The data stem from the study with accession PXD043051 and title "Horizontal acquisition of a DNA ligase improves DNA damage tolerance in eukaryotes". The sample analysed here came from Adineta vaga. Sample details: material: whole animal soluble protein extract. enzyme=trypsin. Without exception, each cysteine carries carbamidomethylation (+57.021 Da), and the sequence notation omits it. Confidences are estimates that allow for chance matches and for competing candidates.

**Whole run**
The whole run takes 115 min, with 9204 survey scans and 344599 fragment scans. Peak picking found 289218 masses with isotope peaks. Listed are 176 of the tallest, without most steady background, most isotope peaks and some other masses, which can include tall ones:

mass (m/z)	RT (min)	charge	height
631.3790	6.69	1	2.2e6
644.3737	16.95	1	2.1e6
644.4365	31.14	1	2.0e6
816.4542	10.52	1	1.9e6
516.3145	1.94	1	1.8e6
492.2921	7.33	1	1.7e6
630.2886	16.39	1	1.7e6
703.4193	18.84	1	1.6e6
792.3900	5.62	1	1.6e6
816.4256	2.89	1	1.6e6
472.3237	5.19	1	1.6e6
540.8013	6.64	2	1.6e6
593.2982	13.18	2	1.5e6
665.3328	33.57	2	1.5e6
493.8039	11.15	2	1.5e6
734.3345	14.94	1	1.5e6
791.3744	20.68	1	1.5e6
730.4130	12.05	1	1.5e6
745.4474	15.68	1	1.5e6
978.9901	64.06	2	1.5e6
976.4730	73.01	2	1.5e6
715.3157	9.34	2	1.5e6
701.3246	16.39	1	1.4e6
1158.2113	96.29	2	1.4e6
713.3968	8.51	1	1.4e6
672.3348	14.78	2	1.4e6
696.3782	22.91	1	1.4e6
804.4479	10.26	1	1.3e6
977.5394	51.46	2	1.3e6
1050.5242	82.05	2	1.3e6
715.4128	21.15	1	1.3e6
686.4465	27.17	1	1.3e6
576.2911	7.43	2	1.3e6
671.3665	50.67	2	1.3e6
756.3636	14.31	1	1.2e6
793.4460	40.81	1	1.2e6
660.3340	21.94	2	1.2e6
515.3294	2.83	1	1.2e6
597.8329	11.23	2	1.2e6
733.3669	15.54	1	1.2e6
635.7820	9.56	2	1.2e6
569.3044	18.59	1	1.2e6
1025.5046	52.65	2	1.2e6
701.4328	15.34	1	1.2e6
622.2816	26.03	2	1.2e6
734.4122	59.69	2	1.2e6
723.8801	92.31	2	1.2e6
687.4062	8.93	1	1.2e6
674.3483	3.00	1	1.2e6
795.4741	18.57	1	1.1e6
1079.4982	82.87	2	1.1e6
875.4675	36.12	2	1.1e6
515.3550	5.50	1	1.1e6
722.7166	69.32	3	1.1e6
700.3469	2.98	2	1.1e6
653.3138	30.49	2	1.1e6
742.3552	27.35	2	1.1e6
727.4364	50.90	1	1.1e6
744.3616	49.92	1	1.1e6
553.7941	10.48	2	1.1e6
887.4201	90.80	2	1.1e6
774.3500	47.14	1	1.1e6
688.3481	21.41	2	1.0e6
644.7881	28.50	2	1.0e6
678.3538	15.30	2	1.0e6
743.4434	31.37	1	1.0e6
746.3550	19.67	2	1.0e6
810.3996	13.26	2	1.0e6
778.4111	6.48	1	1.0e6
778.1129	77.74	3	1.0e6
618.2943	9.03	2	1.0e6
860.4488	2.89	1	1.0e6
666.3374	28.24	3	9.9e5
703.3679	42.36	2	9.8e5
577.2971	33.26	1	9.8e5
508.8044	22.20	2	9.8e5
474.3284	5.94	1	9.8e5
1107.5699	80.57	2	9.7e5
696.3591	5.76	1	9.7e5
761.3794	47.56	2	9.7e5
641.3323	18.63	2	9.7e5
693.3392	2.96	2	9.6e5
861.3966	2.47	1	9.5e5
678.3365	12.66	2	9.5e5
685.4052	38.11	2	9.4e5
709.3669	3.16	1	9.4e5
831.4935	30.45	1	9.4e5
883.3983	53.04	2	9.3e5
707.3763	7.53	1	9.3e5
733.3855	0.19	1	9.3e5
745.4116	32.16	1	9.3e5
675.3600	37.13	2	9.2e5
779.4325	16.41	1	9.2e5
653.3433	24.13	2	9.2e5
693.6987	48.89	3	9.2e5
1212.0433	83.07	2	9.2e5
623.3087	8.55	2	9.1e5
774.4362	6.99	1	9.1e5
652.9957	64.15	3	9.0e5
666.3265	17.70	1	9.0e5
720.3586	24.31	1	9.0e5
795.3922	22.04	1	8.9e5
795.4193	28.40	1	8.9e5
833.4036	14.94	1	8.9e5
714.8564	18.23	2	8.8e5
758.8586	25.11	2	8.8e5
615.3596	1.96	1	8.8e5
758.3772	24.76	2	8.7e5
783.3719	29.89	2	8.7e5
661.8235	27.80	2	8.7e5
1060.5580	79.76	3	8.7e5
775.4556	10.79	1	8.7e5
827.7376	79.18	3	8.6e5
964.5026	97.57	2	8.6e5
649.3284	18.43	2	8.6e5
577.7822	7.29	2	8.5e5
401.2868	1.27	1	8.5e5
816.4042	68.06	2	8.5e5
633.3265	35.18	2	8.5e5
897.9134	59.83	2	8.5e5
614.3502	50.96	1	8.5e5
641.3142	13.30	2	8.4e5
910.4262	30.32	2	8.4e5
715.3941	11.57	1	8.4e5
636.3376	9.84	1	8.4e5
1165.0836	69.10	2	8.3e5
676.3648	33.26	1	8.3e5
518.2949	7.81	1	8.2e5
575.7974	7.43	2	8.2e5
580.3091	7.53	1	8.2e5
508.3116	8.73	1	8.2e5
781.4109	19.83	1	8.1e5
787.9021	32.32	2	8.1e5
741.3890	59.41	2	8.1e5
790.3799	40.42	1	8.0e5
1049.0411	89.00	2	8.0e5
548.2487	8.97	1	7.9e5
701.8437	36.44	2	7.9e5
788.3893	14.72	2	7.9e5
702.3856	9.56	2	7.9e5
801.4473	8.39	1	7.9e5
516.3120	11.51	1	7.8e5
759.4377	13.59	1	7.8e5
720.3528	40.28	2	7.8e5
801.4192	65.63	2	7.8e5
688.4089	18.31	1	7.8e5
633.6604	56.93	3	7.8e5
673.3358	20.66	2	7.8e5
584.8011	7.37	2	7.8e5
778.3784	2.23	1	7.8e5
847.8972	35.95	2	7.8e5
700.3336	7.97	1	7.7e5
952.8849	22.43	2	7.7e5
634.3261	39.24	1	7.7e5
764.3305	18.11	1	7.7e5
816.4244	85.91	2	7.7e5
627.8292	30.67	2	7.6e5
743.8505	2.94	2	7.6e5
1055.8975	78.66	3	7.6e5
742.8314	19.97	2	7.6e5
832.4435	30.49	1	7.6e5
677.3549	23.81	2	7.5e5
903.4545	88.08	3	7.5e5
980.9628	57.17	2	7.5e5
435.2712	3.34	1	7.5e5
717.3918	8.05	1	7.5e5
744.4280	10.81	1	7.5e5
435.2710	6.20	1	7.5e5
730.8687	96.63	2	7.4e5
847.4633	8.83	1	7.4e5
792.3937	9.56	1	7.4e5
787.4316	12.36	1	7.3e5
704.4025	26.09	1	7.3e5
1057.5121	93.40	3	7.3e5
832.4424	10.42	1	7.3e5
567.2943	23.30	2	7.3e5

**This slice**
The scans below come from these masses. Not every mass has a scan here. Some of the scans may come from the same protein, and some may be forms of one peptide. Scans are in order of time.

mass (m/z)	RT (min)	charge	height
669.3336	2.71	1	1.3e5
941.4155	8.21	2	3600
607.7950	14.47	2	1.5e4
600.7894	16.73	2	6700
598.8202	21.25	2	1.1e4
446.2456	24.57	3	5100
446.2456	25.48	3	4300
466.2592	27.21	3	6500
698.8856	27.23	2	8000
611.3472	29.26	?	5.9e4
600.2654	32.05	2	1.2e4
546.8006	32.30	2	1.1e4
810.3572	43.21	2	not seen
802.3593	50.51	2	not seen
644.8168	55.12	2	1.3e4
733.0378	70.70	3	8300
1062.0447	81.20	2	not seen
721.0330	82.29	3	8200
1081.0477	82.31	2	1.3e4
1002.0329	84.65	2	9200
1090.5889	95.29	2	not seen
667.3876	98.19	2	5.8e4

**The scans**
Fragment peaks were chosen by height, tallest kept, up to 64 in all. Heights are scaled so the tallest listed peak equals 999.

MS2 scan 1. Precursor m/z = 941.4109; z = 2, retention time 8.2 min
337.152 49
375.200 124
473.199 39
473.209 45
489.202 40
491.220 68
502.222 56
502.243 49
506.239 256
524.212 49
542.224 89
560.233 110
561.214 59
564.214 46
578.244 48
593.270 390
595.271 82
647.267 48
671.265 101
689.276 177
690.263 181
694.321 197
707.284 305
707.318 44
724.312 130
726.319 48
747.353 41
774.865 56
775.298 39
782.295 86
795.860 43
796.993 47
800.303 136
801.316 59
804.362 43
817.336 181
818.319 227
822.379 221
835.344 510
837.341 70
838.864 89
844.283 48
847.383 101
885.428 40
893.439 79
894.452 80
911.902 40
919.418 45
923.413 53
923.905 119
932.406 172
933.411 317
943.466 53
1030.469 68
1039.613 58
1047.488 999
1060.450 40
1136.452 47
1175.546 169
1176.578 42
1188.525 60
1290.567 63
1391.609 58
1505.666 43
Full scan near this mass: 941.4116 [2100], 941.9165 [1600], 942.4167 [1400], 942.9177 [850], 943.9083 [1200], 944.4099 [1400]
Sequence: unknown

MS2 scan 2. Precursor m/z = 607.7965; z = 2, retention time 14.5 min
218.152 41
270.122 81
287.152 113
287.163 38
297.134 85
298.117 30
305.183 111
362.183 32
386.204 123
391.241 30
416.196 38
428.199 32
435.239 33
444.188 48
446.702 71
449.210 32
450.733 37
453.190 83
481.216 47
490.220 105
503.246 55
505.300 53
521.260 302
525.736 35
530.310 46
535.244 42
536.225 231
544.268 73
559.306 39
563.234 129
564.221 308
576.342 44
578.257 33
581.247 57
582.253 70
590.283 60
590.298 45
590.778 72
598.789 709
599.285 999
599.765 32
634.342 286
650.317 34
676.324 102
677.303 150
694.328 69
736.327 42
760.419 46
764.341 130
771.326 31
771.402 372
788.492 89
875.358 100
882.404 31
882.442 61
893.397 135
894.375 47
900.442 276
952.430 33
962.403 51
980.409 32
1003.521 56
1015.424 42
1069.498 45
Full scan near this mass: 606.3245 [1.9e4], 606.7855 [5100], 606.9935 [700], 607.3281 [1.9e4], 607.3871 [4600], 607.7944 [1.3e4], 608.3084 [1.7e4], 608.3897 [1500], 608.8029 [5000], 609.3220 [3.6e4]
Sequence: QWEHISESAK
Confidence in the match: very strong, 99%
Next best: n/a
Source protein: a variant or close relative of Peripheral plasma membrane protein CASK (EDS130_LOCUS39598, A0A815PQ26, Adineta ricciae)
Fragment ions: 218.152 (y2+), 287.152 (a2+), 297.134 (b2-H2O+), 298.117 (b2-NH3+), 305.183 (y3+), 386.204 (y7++), 416.196 (a3+), 444.188 (b3+), 446.702 (b7-H2O++), 453.190 (internal-WEH), 490.220 (b8-H2O++), 503.246 (y5-H2O+), 521.260 (y5+), 525.736 (b9-H2O++), 563.234 (b4-H2O+), 564.221 (b4-NH3+), 581.247 (b4+), 598.789 (precursor-H2O++), 599.285 (precursor-NH3++), 634.342 (y6+), 676.324 (b5-H2O+), 677.303 (b5-NH3+), 694.328 (b5+), 764.341 (b6-NH3+), 771.402 (y7+), 882.442 (y8-H2O+), 900.442 (y8+), 980.409 (b8-NH3+), 1069.498 (y9-NH3+)

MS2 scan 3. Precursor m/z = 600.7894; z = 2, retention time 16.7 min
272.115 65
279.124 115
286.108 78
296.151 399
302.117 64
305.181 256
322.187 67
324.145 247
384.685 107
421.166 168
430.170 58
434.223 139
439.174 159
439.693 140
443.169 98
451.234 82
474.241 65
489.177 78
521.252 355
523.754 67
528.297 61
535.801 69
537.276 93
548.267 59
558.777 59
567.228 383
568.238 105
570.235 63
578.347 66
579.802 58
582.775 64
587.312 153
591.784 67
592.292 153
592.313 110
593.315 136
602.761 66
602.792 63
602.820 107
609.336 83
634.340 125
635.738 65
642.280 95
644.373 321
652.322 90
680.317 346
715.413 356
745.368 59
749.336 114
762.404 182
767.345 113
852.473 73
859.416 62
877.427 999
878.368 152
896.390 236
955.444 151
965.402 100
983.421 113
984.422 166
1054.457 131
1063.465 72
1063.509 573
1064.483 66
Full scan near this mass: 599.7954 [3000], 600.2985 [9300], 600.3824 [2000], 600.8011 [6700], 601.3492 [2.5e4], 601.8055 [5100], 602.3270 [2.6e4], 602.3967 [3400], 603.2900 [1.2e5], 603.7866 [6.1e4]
Sequence: QWDHISESAK
Confidence in the match: very strong, 99%
Next best: n/a
Source protein: a variant or close relative of Peripheral plasma membrane protein CASK (EDS130_LOCUS39598, A0A815PQ26, Adineta ricciae)
Fragment ions: 305.181 (y3+), 430.170 (b3+), 434.223 (y4+), 439.174 (internal-WDH), 439.693 (b7-H2O++), 521.252 (y5+), 567.228 (b4+), 591.784 (precursor-H2O++), 634.340 (y6+), 652.322 (a5+), 680.317 (b5+), 749.336 (b6-H2O+), 767.345 (b6+), 896.390 (b7+), 965.402 (b8-H2O+), 983.421 (b8+), 1054.457 (b9+)

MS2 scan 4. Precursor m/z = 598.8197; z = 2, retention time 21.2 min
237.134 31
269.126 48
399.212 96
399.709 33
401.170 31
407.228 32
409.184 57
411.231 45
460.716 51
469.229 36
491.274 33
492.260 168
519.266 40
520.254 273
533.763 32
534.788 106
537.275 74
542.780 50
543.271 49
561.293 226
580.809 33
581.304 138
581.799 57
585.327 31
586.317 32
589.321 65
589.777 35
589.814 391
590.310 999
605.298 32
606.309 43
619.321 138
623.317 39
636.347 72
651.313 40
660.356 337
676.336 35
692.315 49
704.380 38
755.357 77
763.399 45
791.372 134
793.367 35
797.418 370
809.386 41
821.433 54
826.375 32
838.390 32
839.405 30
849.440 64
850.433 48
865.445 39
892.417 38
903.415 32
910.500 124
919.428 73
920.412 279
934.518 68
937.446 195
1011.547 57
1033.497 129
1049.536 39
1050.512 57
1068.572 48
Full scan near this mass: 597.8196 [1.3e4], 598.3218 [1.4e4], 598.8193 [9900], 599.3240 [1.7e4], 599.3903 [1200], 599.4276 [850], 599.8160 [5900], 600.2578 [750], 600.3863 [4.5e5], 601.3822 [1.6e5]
Sequence: QGTLHVGDEIK
Confidence in the match: very strong, 99%
Next best: n/a
Source protein: Peripheral plasma membrane protein CASK (EDS130_LOCUS39598, A0A815PQ26, Adineta ricciae)
Fragment ions: 237.134 (internal-HV), 269.126 (b3-H2O+), 399.212 (y7++), 401.170 (internal-VGDE), 409.184 (internal-HVGD), 519.266 (b5-H2O+), 520.254 (b5-NH3+), 534.788 (y10++), 537.275 (b5+), 543.271 (y5-H2O+), 561.293 (y5+), 589.814 (precursor-H2O++), 590.310 (precursor-NH3++), 619.321 (b6-NH3+), 636.347 (b6+), 660.356 (y6+), 676.336 (b7-NH3+), 791.372 (b8-NH3+), 797.418 (y7+), 910.500 (y8+), 919.428 (b9-H2O+), 920.412 (b9-NH3+), 937.446 (b9+), 1011.547 (y9+), 1033.497 (b10-NH3+), 1050.512 (b10+), 1068.572 (y10+)

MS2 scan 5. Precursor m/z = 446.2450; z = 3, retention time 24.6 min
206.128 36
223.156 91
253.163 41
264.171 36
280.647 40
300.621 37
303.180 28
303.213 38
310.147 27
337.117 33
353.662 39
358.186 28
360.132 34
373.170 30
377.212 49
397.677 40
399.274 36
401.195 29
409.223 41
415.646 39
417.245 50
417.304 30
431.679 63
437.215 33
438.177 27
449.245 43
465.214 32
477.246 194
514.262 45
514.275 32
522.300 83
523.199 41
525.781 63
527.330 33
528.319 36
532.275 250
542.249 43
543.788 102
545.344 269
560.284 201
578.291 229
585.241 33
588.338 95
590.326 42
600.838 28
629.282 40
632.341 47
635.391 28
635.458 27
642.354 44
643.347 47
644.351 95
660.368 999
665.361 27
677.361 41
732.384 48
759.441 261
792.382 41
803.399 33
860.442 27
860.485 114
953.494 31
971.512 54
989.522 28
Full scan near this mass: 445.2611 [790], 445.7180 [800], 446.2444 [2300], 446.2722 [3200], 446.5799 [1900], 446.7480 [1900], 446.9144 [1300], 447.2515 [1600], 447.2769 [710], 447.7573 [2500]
Sequence: none found

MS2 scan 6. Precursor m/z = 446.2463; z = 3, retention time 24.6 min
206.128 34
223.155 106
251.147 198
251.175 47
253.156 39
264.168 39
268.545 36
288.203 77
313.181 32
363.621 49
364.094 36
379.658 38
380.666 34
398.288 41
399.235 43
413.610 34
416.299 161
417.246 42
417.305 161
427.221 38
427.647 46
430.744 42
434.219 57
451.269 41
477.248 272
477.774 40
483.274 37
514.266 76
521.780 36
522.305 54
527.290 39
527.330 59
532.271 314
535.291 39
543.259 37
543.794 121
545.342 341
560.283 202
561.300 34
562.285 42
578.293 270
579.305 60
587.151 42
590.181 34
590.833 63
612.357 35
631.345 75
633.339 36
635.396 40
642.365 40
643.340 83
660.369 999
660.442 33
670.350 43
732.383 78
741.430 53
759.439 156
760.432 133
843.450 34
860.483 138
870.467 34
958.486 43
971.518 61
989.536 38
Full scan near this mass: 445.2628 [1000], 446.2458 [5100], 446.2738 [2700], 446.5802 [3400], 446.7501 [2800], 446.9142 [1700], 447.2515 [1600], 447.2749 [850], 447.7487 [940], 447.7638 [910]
Sequence: unassigned

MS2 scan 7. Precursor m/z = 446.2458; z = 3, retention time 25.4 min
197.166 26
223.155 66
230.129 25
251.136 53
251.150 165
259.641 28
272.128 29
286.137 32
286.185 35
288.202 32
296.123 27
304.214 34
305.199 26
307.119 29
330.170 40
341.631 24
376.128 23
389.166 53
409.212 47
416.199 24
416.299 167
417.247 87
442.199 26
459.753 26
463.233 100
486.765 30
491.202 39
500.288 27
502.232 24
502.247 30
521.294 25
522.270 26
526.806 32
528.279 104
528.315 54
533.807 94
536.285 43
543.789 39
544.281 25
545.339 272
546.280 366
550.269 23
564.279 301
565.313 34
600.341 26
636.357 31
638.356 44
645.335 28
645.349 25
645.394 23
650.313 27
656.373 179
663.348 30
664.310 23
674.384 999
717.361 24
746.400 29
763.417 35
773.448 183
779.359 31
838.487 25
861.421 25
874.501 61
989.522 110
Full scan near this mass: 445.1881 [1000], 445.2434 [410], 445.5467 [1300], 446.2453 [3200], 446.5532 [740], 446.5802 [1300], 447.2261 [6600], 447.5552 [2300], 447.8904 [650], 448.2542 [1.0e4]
Sequence: HIPDTVEELRK
Confidence in the match: weak, 50%
Next best: HLPDTVEELRK (weak, 50%)
Source protein: Peripheral plasma membrane protein CASK (EDS130_LOCUS39598, A0A815PQ26, Adineta ricciae)
Fragment ions (top candidate): 223.155 (a2+), 251.150 (b2+), 286.185 (y2-NH3+), 416.299 (y3+), 463.233 (b4+), 528.279 (internal-EELR), 528.315 (y4-NH3+), 536.285 (a5+), 543.789 (y9++), 545.339 (y4+), 564.279 (b5+), 600.341 (y10++), 645.335 (b6-H2O+), 656.373 (y5-H2O+), 663.348 (b6+), 674.384 (y5+), 773.448 (y6+), 874.501 (y7+), 989.522 (y8+)

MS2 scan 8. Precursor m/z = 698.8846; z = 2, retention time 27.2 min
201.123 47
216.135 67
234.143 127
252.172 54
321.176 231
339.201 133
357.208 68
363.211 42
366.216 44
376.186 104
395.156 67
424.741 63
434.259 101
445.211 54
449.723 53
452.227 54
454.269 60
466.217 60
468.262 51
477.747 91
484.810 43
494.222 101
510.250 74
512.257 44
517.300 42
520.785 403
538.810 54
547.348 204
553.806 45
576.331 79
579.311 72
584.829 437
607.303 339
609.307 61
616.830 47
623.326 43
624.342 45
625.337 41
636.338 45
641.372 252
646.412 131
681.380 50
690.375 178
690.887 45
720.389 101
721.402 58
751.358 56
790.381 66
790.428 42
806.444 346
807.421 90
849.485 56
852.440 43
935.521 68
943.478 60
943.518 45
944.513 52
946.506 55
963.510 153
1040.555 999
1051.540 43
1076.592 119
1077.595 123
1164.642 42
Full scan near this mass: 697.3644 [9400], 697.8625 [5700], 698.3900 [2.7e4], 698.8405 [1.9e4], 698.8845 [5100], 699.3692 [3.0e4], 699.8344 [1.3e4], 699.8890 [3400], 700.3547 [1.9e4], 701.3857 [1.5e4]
Sequence: DLKPHCVLLSSK
Confidence in the match: very strong, 99%
Next best: n/a
Source protein: Peripheral plasma membrane protein CASK (EDS130_LOCUS39598, A0A815PQ26, Adineta ricciae)
Fragment ions: 201.123 (a2+), 216.135 (y2-H2O+), 234.143 (y2+), 321.176 (y3+), 339.201 (b3-H2O+), 357.208 (b3+), 363.211 (internal-KPH), 376.186 (b6++), 434.259 (y4+), 454.269 (b4+), 494.222 (internal-PHCV), 510.250 (internal-HCVL), 520.785 (y9++), 538.810 (b9++), 547.348 (y5+), 584.829 (y10++), 607.303 (internal-PHCVL), 616.830 (b11-H2O++), 641.372 (y11++), 646.412 (y6+), 690.375 (precursor-NH3++), 720.389 (internal-PHCVLL), 751.358 (b6+), 806.444 (y7+), 943.518 (y8+), 944.513 (y8+ isotope), 963.510 (b8+), 1040.555 (y9+), 1076.592 (b9+), 1077.595 (b9+ isotope)

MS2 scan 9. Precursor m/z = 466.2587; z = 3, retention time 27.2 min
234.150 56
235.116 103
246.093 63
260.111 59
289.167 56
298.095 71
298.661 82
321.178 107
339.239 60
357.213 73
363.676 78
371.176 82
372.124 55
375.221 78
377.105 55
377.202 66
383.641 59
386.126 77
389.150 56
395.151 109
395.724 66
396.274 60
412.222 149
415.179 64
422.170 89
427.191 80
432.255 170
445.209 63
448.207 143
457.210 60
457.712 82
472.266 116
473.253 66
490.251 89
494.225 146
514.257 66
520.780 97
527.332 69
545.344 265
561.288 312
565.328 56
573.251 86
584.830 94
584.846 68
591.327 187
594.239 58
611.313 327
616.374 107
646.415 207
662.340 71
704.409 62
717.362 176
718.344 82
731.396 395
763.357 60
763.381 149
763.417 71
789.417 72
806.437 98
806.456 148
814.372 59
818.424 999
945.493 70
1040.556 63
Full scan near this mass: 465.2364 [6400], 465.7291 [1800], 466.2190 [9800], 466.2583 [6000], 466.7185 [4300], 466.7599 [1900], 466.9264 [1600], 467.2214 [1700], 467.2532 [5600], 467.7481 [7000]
Same neutral mass as scan 8, at another charge and at about the same time. Shared peaks include that scan's b3+, y3+, y6+, y7+, y9+, y9++ and y10++.
Sequence: DLKPHCVLLSSK
Confidence in the match: strong, 90%
Next best: n/a
Source protein: Peripheral plasma membrane protein CASK (EDS130_LOCUS39598, A0A815PQ26, Adineta ricciae)
Fragment ions: 321.178 (y3+), 357.213 (b3+), 473.253 (b8-H2O++), 520.780 (y9++), 584.830 (y10++), 591.327 (b5+), 646.415 (y6+), 789.417 (y7-NH3+), 806.437 (y7+), 945.493 (b8-H2O+), 1040.556 (y9+)

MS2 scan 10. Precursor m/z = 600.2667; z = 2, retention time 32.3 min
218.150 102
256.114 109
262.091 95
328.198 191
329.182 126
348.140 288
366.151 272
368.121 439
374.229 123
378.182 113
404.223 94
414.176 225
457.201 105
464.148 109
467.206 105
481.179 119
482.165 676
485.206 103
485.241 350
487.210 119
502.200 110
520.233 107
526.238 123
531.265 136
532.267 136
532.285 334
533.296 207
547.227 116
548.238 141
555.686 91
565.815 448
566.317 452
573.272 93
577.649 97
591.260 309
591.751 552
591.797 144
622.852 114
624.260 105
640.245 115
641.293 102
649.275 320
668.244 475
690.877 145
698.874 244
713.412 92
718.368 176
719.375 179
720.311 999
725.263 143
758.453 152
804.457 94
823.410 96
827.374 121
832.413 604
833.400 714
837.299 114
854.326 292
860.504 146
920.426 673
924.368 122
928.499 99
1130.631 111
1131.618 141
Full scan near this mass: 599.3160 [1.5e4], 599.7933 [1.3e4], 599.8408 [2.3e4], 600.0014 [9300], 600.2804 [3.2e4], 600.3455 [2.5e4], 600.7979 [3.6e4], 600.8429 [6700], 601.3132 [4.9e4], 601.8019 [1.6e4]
Sequence: DDHNWWQAK
Confidence in the match: very strong, 99%
Next best: n/a
Source protein: a variant or close relative of Peripheral plasma membrane protein CASK (EDS130_LOCUS39598, A0A815PQ26, Adineta ricciae)
Fragment ions: 218.150 (y2+), 328.198 (y3-H2O+), 329.182 (y3-NH3+), 368.121 (b3+), 482.165 (b4+), 485.241 (y7++), 487.210 (internal-NWW), 532.285 (y4+), 591.260 (precursor-H2O++), 591.751 (precursor-NH3++), 640.245 (a5+), 668.244 (b5+), 718.368 (y5+), 832.413 (y6+), 837.299 (b6-NH3+), 854.326 (b6+)

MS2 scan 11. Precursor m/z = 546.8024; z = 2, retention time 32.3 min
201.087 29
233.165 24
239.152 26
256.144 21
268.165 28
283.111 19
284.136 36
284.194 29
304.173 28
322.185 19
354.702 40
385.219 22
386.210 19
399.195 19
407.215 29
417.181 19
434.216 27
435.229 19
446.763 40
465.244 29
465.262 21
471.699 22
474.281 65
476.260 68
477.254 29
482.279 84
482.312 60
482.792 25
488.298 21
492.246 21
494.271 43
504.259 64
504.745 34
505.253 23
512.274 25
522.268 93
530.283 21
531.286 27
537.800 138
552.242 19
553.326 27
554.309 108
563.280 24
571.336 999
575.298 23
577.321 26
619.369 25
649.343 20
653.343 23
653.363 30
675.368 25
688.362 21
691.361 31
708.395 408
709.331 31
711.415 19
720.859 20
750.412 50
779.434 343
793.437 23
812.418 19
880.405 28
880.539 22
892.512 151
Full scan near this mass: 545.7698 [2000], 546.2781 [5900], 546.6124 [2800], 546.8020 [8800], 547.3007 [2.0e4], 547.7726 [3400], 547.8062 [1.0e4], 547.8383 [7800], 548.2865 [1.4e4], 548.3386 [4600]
Sequence: EALAHPWIR
Confidence in the match: very strong, 99%
Next best: n/a
Source protein: Peripheral plasma membrane protein CASK (EDS130_LOCUS39598, A0A815PQ26, Adineta ricciae)
Fragment ions: 201.087 (b2+), 354.702 (y5++), 446.763 (y7++), 474.281 (y3+), 482.279 (y8++), 494.271 (a5+), 504.259 (b5-H2O+), 522.268 (b5+), 537.800 (precursor-H2O++), 553.326 (y4-H2O+), 554.309 (y4-NH3+), 571.336 (y4+), 691.361 (y5-NH3+), 708.395 (y5+), 779.434 (y6+), 892.512 (y7+)

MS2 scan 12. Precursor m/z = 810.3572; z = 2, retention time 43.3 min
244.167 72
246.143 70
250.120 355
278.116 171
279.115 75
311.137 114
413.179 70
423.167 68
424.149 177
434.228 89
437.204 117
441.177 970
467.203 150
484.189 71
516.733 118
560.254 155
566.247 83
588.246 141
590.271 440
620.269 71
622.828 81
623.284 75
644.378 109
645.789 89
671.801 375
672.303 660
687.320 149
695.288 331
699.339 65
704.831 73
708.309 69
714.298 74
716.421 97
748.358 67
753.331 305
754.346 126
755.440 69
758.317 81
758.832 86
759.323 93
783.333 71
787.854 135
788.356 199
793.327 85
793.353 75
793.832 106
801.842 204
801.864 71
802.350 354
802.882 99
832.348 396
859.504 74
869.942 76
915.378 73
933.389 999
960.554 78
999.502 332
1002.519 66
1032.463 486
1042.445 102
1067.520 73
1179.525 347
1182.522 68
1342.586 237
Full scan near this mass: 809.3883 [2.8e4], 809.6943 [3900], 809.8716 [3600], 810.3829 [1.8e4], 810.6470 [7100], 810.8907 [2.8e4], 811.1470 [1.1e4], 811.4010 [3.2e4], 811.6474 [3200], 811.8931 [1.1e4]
Sequence: NYYFVTHEEMMR
Confidence in the match: very strong, 99%
Next best: n/a
Source protein: a variant or close relative of Peripheral plasma membrane protein CASK (EDS130_LOCUS39598, A0A815PQ26, Adineta ricciae)
Fragment ions: 250.120 (a2+), 278.116 (b2+), 311.137 (internal-YF), 413.179 (a3+), 423.167 (b3-H2O+), 424.149 (b3-NH3+), 437.204 (y3+), 441.177 (b3+), 467.203 (y7++), 516.733 (y8++), 560.254 (a4+), 566.247 (y4+), 588.246 (b4+), 590.271 (y9++), 671.801 (y10++), 687.320 (b5+), 695.288 (y5+), 714.298 (b11-H2O++), 753.331 (y11++), 788.356 (b6+), 801.842 (precursor-NH3++), 802.350 (precursor-NH3++ isotope), 832.348 (y6+), 915.378 (y7-H2O+), 933.389 (y7+), 1032.463 (y8+), 1179.525 (y9+), 1342.586 (y10+)

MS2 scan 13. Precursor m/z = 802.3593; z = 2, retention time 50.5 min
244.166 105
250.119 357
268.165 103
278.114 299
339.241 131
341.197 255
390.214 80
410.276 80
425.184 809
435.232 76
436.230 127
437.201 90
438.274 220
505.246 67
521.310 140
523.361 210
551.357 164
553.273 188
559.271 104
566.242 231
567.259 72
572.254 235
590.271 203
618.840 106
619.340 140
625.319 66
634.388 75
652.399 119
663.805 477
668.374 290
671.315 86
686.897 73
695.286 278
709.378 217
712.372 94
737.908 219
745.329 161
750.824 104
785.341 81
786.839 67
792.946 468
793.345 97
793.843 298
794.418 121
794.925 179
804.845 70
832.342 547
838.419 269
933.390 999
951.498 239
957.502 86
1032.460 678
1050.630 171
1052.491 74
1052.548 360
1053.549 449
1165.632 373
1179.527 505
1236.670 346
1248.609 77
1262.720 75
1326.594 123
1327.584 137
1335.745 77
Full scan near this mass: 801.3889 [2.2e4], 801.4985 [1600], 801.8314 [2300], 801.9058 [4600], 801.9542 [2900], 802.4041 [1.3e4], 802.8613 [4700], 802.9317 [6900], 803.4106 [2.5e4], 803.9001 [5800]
Sequence: NYFFVTHEEMMR
Confidence in the match: very strong, 99%
Next best: n/a
Source protein: Peripheral plasma membrane protein CASK (EDS130_LOCUS39598, A0A815PQ26, Adineta ricciae)
Fragment ions: 250.119 (a2+), 278.114 (b2+), 425.184 (b3+), 437.201 (y3+), 566.242 (y4+), 572.254 (b4+), 590.271 (y9++), 663.805 (y10++), 671.315 (b5+), 695.286 (y5+), 745.329 (y11++), 793.345 (precursor-H2O++), 793.843 (precursor-NH3++), 832.342 (y6+), 933.390 (y7+), 1032.460 (y8+), 1179.527 (y9+), 1326.594 (y10+)

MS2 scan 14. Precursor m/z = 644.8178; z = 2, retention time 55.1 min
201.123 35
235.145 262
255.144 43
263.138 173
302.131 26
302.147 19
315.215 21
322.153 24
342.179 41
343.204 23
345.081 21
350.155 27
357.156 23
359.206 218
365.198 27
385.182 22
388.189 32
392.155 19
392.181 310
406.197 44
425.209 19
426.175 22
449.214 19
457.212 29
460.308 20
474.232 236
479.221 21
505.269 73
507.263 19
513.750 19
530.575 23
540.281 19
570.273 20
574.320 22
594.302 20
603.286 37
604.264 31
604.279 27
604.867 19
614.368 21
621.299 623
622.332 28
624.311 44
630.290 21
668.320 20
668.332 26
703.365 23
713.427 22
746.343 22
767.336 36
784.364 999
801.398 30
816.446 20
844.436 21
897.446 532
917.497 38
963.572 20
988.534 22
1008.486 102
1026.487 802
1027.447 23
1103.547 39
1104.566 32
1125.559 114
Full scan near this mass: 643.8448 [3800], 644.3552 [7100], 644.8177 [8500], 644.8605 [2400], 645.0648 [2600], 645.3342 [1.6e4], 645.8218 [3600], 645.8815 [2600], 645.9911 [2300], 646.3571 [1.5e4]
Sequence: YVELYFDSPR
Confidence in the match: very strong, 99%
Next best: n/a
Source protein: RRM domain-containing protein (EDS130_LOCUS11273, A0A813NTL6, Adineta ricciae)
Fragment ions: 235.145 (a2+), 255.144 (y2-NH3+), 263.138 (b2+), 302.147 (y5-H2O++), 342.179 (y3-NH3+), 359.206 (y3+), 388.189 (internal-ELY-H2O), 392.181 (b3+), 406.197 (internal-ELY), 457.212 (y4-NH3+), 474.232 (y4+), 505.269 (b4+), 513.750 (y8++), 603.286 (y5-H2O+), 604.279 (y5-NH3+), 621.299 (y5+), 668.332 (b5+), 767.336 (y6-NH3+), 784.364 (y6+), 897.446 (y7+), 1008.486 (y8-H2O+), 1026.487 (y8+), 1125.559 (y9+)

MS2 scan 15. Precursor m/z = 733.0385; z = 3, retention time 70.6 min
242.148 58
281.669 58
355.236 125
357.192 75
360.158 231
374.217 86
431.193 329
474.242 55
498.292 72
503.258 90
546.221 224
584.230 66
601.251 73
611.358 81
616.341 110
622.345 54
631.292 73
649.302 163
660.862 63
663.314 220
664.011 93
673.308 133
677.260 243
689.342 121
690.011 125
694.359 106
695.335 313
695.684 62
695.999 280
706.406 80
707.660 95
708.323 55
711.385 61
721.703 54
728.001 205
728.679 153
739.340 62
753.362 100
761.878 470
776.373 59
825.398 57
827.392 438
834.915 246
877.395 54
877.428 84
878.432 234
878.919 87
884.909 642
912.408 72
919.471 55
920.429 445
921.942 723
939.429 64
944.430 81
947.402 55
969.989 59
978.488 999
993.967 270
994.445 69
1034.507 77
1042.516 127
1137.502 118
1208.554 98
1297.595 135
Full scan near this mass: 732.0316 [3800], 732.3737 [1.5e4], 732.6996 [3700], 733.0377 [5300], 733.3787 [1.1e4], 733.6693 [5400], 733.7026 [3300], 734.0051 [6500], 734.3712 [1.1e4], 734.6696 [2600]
Sequence: IQLSSPILHAEMTCLEAAGR
Confidence in the match: very strong, 99%
Next best: n/a
Source protein: Cytosine deaminase (IZO911_LOCUS13235, A0A814AWD0, Adineta steineri)
Fragment ions: 242.148 (b2+), 355.236 (b3+), 357.192 (y4-NH3+), 374.217 (y4+), 503.258 (y5+), 616.341 (y6+), 660.862 (b12++), 673.308 (y12++), 711.385 (b13++), 776.373 (y7+), 834.915 (y15++), 877.428 (y8+), 878.432 (y16++), 921.942 (y17++), 969.989 (y18-NH3++), 978.488 (y18++), 1042.516 (y19++), 1137.502 (y10+), 1208.554 (y11+)

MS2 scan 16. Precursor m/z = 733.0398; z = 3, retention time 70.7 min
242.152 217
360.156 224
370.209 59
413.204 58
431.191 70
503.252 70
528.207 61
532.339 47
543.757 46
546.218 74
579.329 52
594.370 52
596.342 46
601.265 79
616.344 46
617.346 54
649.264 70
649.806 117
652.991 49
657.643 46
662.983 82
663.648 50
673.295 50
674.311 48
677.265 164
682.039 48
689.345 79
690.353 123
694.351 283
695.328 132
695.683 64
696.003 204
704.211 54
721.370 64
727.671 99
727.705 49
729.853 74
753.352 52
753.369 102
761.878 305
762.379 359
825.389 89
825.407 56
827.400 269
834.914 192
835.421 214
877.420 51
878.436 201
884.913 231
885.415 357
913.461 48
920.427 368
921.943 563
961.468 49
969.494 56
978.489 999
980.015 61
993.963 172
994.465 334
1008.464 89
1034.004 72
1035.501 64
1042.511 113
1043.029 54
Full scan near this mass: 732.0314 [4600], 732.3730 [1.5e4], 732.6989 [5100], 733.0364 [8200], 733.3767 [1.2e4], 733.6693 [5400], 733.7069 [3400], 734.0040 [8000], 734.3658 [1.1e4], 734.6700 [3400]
The same precursor as scan 15 and at about the same time. Shared peaks include scan 15's y6+, y8+, y12++, y15++, y16++, y17++, y18++ and y19++.
Sequence: IQLSSPILHAEMTCLEAAGR
Confidence in the match: very strong, 99%
Next best: n/a
Source protein: Cytosine deaminase (IZO911_LOCUS13235, A0A814AWD0, Adineta steineri)
Fragment ions: 242.152 (b2+), 503.252 (y5+), 616.344 (y6+), 673.295 (y12++), 729.853 (y13++), 834.914 (y15++), 835.421 (y15++ isotope), 877.420 (y8+), 878.436 (y16++), 921.943 (y17++), 969.494 (y18-H2O++), 978.489 (y18++), 1008.464 (y9+), 1034.004 (y19-NH3++), 1042.511 (y19++)

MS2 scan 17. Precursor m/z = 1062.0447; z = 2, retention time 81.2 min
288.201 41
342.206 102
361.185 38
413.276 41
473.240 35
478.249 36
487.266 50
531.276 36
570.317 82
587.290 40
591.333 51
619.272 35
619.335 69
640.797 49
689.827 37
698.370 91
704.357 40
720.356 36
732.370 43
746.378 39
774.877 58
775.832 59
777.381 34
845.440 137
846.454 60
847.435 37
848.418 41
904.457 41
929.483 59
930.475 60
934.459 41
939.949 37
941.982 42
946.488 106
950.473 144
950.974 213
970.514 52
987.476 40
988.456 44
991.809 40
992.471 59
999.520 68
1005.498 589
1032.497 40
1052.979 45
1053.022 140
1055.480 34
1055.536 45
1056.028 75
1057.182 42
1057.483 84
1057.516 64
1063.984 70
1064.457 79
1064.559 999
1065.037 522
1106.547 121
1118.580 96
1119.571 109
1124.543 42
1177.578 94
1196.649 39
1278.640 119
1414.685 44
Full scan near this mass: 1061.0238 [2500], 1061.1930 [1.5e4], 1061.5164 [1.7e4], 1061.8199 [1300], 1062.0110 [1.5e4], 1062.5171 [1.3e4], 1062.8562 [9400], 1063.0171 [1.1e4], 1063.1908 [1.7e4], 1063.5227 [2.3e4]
Sequence: IIDVEQFTATPGFTAEDLR
Confidence in the match: very strong, 99%
Next best: n/a
Source protein: a variant or close relative of Peripheral plasma membrane protein CASK (EDS130_LOCUS39598, A0A815PQ26, Adineta ricciae)
Fragment ions: 288.201 (y2+), 342.206 (b3+), 570.317 (b5+), 698.370 (b6+), 704.357 (y6+), 777.381 (y14++), 845.440 (b7+), 939.949 (y17-H2O++), 946.488 (b8+), 987.476 (y9-H2O+), 999.520 (b9-H2O+), 1005.498 (y9+), 1053.022 (precursor-H2O++), 1106.547 (y10+), 1118.580 (b10+), 1177.578 (y11+), 1278.640 (y12+)

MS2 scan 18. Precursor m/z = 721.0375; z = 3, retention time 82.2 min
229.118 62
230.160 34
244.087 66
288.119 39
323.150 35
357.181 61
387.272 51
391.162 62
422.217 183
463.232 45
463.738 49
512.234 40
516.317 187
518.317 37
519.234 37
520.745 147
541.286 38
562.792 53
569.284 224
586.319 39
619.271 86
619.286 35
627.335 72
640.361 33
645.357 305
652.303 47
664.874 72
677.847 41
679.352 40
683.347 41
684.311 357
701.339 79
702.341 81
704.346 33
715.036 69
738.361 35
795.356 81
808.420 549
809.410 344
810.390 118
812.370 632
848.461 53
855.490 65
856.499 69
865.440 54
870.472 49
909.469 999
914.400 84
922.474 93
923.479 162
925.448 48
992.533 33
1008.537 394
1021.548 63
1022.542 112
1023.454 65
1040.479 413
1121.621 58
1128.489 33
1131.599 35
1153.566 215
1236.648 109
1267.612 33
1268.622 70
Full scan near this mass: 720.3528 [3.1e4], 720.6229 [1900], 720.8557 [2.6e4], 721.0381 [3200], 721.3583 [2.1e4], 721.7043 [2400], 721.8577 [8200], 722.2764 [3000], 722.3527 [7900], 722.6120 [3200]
Sequence: HNAVFDQLDLVTYEEVIR
Confidence in the match: very strong, 99%
Next best: n/a
Source protein: Peripheral plasma membrane protein CASK (EDS130_LOCUS39598, A0A815PQ26, Adineta ricciae)
Fragment ions: 229.118 (internal-LD), 323.150 (b3+), 387.272 (y3+), 391.162 (internal-FDQ), 422.217 (b4+), 463.232 (b8++), 512.234 (b9-NH3++), 516.317 (y4+), 520.745 (b9++), 541.286 (a5+), 569.284 (b5+), 645.357 (y5+), 684.311 (b6+), 715.036 (precursor-H2O+++), 808.420 (y6+), 812.370 (b7+), 909.469 (y7+), 925.448 (b8+), 1008.537 (y8+), 1023.454 (b9-NH3+), 1040.479 (b9+), 1121.621 (y9+), 1153.566 (b10+), 1236.648 (y10+)
Likely interfering peptide: TADMVLMMLDATK [z=2] - 288.119 (b3+), 922.474 (y8+), 1021.548 (y9+), 1267.612 (y11+)

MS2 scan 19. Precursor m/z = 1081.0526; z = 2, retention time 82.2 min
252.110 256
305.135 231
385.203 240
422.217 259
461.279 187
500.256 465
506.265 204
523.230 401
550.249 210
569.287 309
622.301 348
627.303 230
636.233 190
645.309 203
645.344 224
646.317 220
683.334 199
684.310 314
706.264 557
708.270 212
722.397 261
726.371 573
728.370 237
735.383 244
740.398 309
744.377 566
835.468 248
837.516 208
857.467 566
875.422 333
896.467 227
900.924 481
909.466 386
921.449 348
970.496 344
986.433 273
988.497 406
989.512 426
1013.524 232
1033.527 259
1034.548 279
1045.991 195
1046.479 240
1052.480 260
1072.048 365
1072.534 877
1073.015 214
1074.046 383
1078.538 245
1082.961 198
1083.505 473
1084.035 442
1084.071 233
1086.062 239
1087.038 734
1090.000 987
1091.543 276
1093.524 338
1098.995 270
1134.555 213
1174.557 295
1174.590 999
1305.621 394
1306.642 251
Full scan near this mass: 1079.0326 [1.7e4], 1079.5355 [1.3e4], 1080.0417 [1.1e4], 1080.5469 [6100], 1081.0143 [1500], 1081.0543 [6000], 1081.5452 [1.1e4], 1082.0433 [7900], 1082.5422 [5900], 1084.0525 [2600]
The same neutral mass as scan 18, at another charge and at about the same time. Shared peaks include scan 18's b4+, b5+, b6+, y5+ and y7+.
Sequence: HNAVFDQLDLVTYEEVIR
Confidence in the match: strong, 90%
Next best: n/a
Source protein: Peripheral plasma membrane protein CASK (EDS130_LOCUS39598, A0A815PQ26, Adineta ricciae)
Fragment ions: 252.110 (b2+), 305.135 (b3-H2O+), 422.217 (b4+), 569.287 (b5+), 645.344 (y5+), 684.310 (b6+), 909.466 (y7+), 1072.048 (precursor-H2O++), 1072.534 (precursor-NH3++)

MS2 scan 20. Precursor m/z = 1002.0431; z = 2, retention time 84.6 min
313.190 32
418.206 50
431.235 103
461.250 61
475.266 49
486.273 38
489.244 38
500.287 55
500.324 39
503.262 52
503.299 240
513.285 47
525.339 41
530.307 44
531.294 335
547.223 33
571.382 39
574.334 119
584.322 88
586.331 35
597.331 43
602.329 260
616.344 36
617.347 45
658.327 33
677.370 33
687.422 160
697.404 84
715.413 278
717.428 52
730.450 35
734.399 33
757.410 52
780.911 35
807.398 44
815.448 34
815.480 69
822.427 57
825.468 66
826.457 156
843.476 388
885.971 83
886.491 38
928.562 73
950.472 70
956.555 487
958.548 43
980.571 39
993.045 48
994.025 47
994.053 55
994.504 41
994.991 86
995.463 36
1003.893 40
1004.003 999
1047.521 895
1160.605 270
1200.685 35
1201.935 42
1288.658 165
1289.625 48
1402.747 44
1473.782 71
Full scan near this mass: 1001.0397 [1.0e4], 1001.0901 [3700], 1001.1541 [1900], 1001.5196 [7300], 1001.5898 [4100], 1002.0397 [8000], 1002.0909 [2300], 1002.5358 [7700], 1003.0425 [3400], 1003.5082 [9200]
Sequence: LGGFGVALQLPESGFVQAGR
Confidence in the match: very strong, 99%
Next best: n/a
Source protein: a variant or close relative of Peripheral plasma membrane protein CASK (EDS130_LOCUS39598, A0A815PQ26, Adineta ricciae)
Fragment ions: 313.190 (internal-ALQ), 431.235 (y4+), 503.299 (a6+), 513.285 (b6-H2O+), 530.307 (y5+), 531.294 (b6+), 574.334 (a7+), 584.322 (b7-H2O+), 602.329 (b7+), 677.370 (y6+), 687.422 (a8+), 697.404 (b8-H2O+), 715.413 (b8+), 734.399 (y7+), 815.480 (a9+), 825.468 (b9-H2O+), 826.457 (b9-NH3+), 843.476 (b9+), 928.562 (a10+), 950.472 (y9+), 956.555 (b10+), 993.045 (precursor-H2O++), 1047.521 (y10+), 1160.605 (y11+), 1288.658 (y12+), 1473.782 (b15+)

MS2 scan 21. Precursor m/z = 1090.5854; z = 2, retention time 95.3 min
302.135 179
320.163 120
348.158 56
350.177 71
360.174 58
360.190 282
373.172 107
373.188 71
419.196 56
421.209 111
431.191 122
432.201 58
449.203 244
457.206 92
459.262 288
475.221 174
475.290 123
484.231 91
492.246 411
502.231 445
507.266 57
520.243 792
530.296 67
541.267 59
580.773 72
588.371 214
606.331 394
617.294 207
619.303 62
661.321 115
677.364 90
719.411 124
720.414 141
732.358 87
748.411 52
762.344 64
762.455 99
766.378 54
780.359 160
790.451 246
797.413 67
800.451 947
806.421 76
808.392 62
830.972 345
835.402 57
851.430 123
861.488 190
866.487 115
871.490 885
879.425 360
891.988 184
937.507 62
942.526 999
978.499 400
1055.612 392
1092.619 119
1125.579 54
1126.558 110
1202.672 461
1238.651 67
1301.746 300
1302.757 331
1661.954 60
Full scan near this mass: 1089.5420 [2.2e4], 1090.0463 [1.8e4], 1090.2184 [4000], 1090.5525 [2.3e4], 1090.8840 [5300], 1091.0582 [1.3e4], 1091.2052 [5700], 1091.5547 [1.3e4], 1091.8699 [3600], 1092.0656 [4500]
Sequence: TAEFAPYVVFIAAPDLSQIK
Confidence in the match: very strong, 99%
Next best: n/a
Source protein: Peripheral plasma membrane protein CASK (EDS130_LOCUS39598, A0A815PQ26, Adineta ricciae)
Fragment ions: 302.135 (b3+), 348.158 (internal-AEF), 360.190 (internal-PYV), 419.196 (internal-AEFA), 421.209 (a4+), 431.191 (b4-H2O+), 449.203 (b4+), 459.262 (internal-PYVV), 475.290 (y4+), 492.246 (a5+), 502.231 (b5-H2O+), 520.243 (b5+), 588.371 (y5+), 606.331 (internal-PYVVF), 617.294 (b6+), 719.411 (internal-PYVVFI), 762.344 (b7-H2O+), 780.359 (b7+), 800.451 (y7+), 830.972 (y15++), 851.430 (a8+), 866.487 (y16++), 871.490 (y8+), 879.425 (b8+), 942.526 (y9+), 978.499 (b9+), 1055.612 (y10+), 1202.672 (y11+), 1238.651 (b11+), 1301.746 (y12+), 1302.757 (y12+ isotope)

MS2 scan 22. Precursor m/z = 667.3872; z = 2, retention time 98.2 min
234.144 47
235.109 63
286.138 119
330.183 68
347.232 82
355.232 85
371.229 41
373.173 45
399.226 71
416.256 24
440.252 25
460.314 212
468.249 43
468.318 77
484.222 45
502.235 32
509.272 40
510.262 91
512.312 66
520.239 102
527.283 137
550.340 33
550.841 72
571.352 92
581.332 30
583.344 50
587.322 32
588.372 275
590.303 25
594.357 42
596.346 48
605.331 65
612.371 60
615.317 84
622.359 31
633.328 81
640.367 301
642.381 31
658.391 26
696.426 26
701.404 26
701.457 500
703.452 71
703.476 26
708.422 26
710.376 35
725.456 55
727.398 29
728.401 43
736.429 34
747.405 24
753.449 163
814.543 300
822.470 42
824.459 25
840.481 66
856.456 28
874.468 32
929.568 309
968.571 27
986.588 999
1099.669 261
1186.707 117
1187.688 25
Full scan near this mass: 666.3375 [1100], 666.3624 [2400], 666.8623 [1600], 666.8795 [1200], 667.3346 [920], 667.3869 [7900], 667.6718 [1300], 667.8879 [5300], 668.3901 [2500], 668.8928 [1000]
Sequence: FSIGDILQIISK
Confidence in the match: very strong, 99%
Next best: n/a
Source protein: a variant or close relative of Peripheral plasma membrane protein CASK (EDS130_LOCUS39598, A0A815PQ26, Adineta ricciae)
Fragment ions: 234.144 (y2+), 235.109 (b2+), 286.138 (internal-IGD), 330.183 (b3-H2O+), 347.232 (y3+), 355.232 (internal-ILQ), 373.173 (internal-SIGD), 399.226 (internal-IGDI), 460.314 (y4+), 468.318 (internal-ILQI), 502.235 (b5-H2O+), 520.239 (b5+), 550.340 (y10++), 571.352 (y5-NH3+), 588.372 (y5+), 605.331 (a6+), 615.317 (b6-H2O+), 633.328 (b6+), 658.391 (precursor-H2O++), 701.457 (y6+), 728.401 (b7-H2O+), 814.543 (y7+), 856.456 (b8-H2O+), 874.468 (b8+), 929.568 (y8+), 968.571 (y9-H2O+), 986.588 (y9+), 1099.669 (y10+), 1186.707 (y11+)

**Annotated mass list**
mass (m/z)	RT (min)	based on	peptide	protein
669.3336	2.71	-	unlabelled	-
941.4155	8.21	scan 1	unlabelled	-
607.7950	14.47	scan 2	QWEHISESAK	a variant or close relative of Peripheral plasma membrane protein CASK (A0A815PQ26)
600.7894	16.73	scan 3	QWDHISESAK	a variant or close relative of Peripheral plasma membrane protein CASK (A0A815PQ26)
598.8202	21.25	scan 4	QGTLHVGDEIK	Peripheral plasma membrane protein CASK (A0A815PQ26)
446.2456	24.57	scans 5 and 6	unlabelled	-
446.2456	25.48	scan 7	HIPDTVEELRK (I or L uncertain)	Peripheral plasma membrane protein CASK (A0A815PQ26)
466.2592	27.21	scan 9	DLKPHCVLLSSK	Peripheral plasma membrane protein CASK (A0A815PQ26)
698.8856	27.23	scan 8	DLKPHCVLLSSK	Peripheral plasma membrane protein CASK (A0A815PQ26)
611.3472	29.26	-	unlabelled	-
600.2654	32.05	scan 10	DDHNWWQAK	a variant or close relative of Peripheral plasma membrane protein CASK (A0A815PQ26)
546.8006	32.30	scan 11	EALAHPWIR	Peripheral plasma membrane protein CASK (A0A815PQ26)
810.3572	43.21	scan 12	NYYFVTHEEMMR	a variant or close relative of Peripheral plasma membrane protein CASK (A0A815PQ26)
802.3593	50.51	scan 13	NYFFVTHEEMMR	Peripheral plasma membrane protein CASK (A0A815PQ26)
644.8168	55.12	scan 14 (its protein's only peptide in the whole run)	YVELYFDSPR	RRM domain-containing protein (A0A813NTL6) (rests on one peptide)
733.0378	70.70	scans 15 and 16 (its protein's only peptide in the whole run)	IQLSSPILHAEMTCLEAAGR	Cytosine deaminase (A0A814AWD0) (rests on one peptide)
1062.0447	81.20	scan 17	IIDVEQFTATPGFTAEDLR	a variant or close relative of Peripheral plasma membrane protein CASK (A0A815PQ26)
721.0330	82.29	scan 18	HNAVFDQLDLVTYEEVIR	Peripheral plasma membrane protein CASK (A0A815PQ26)
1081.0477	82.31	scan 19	HNAVFDQLDLVTYEEVIR	Peripheral plasma membrane protein CASK (A0A815PQ26)
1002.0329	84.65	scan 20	LGGFGVALQLPESGFVQAGR	a variant or close relative of Peripheral plasma membrane protein CASK (A0A815PQ26)
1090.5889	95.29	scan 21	TAEFAPYVVFIAAPDLSQIK	Peripheral plasma membrane protein CASK (A0A815PQ26)
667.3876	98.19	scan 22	FSIGDILQIISK	a variant or close relative of Peripheral plasma membrane protein CASK (A0A815PQ26)

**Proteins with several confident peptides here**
- Scans 2, 3, 4, 7, 8, 9, 10, 11, 12, 13, 17, 18, 19, 20, 21 and 22: 14 peptides of Peripheral plasma membrane protein CASK (EDS130_LOCUS39598, A0A815PQ26, Adineta ricciae) or of its close relatives.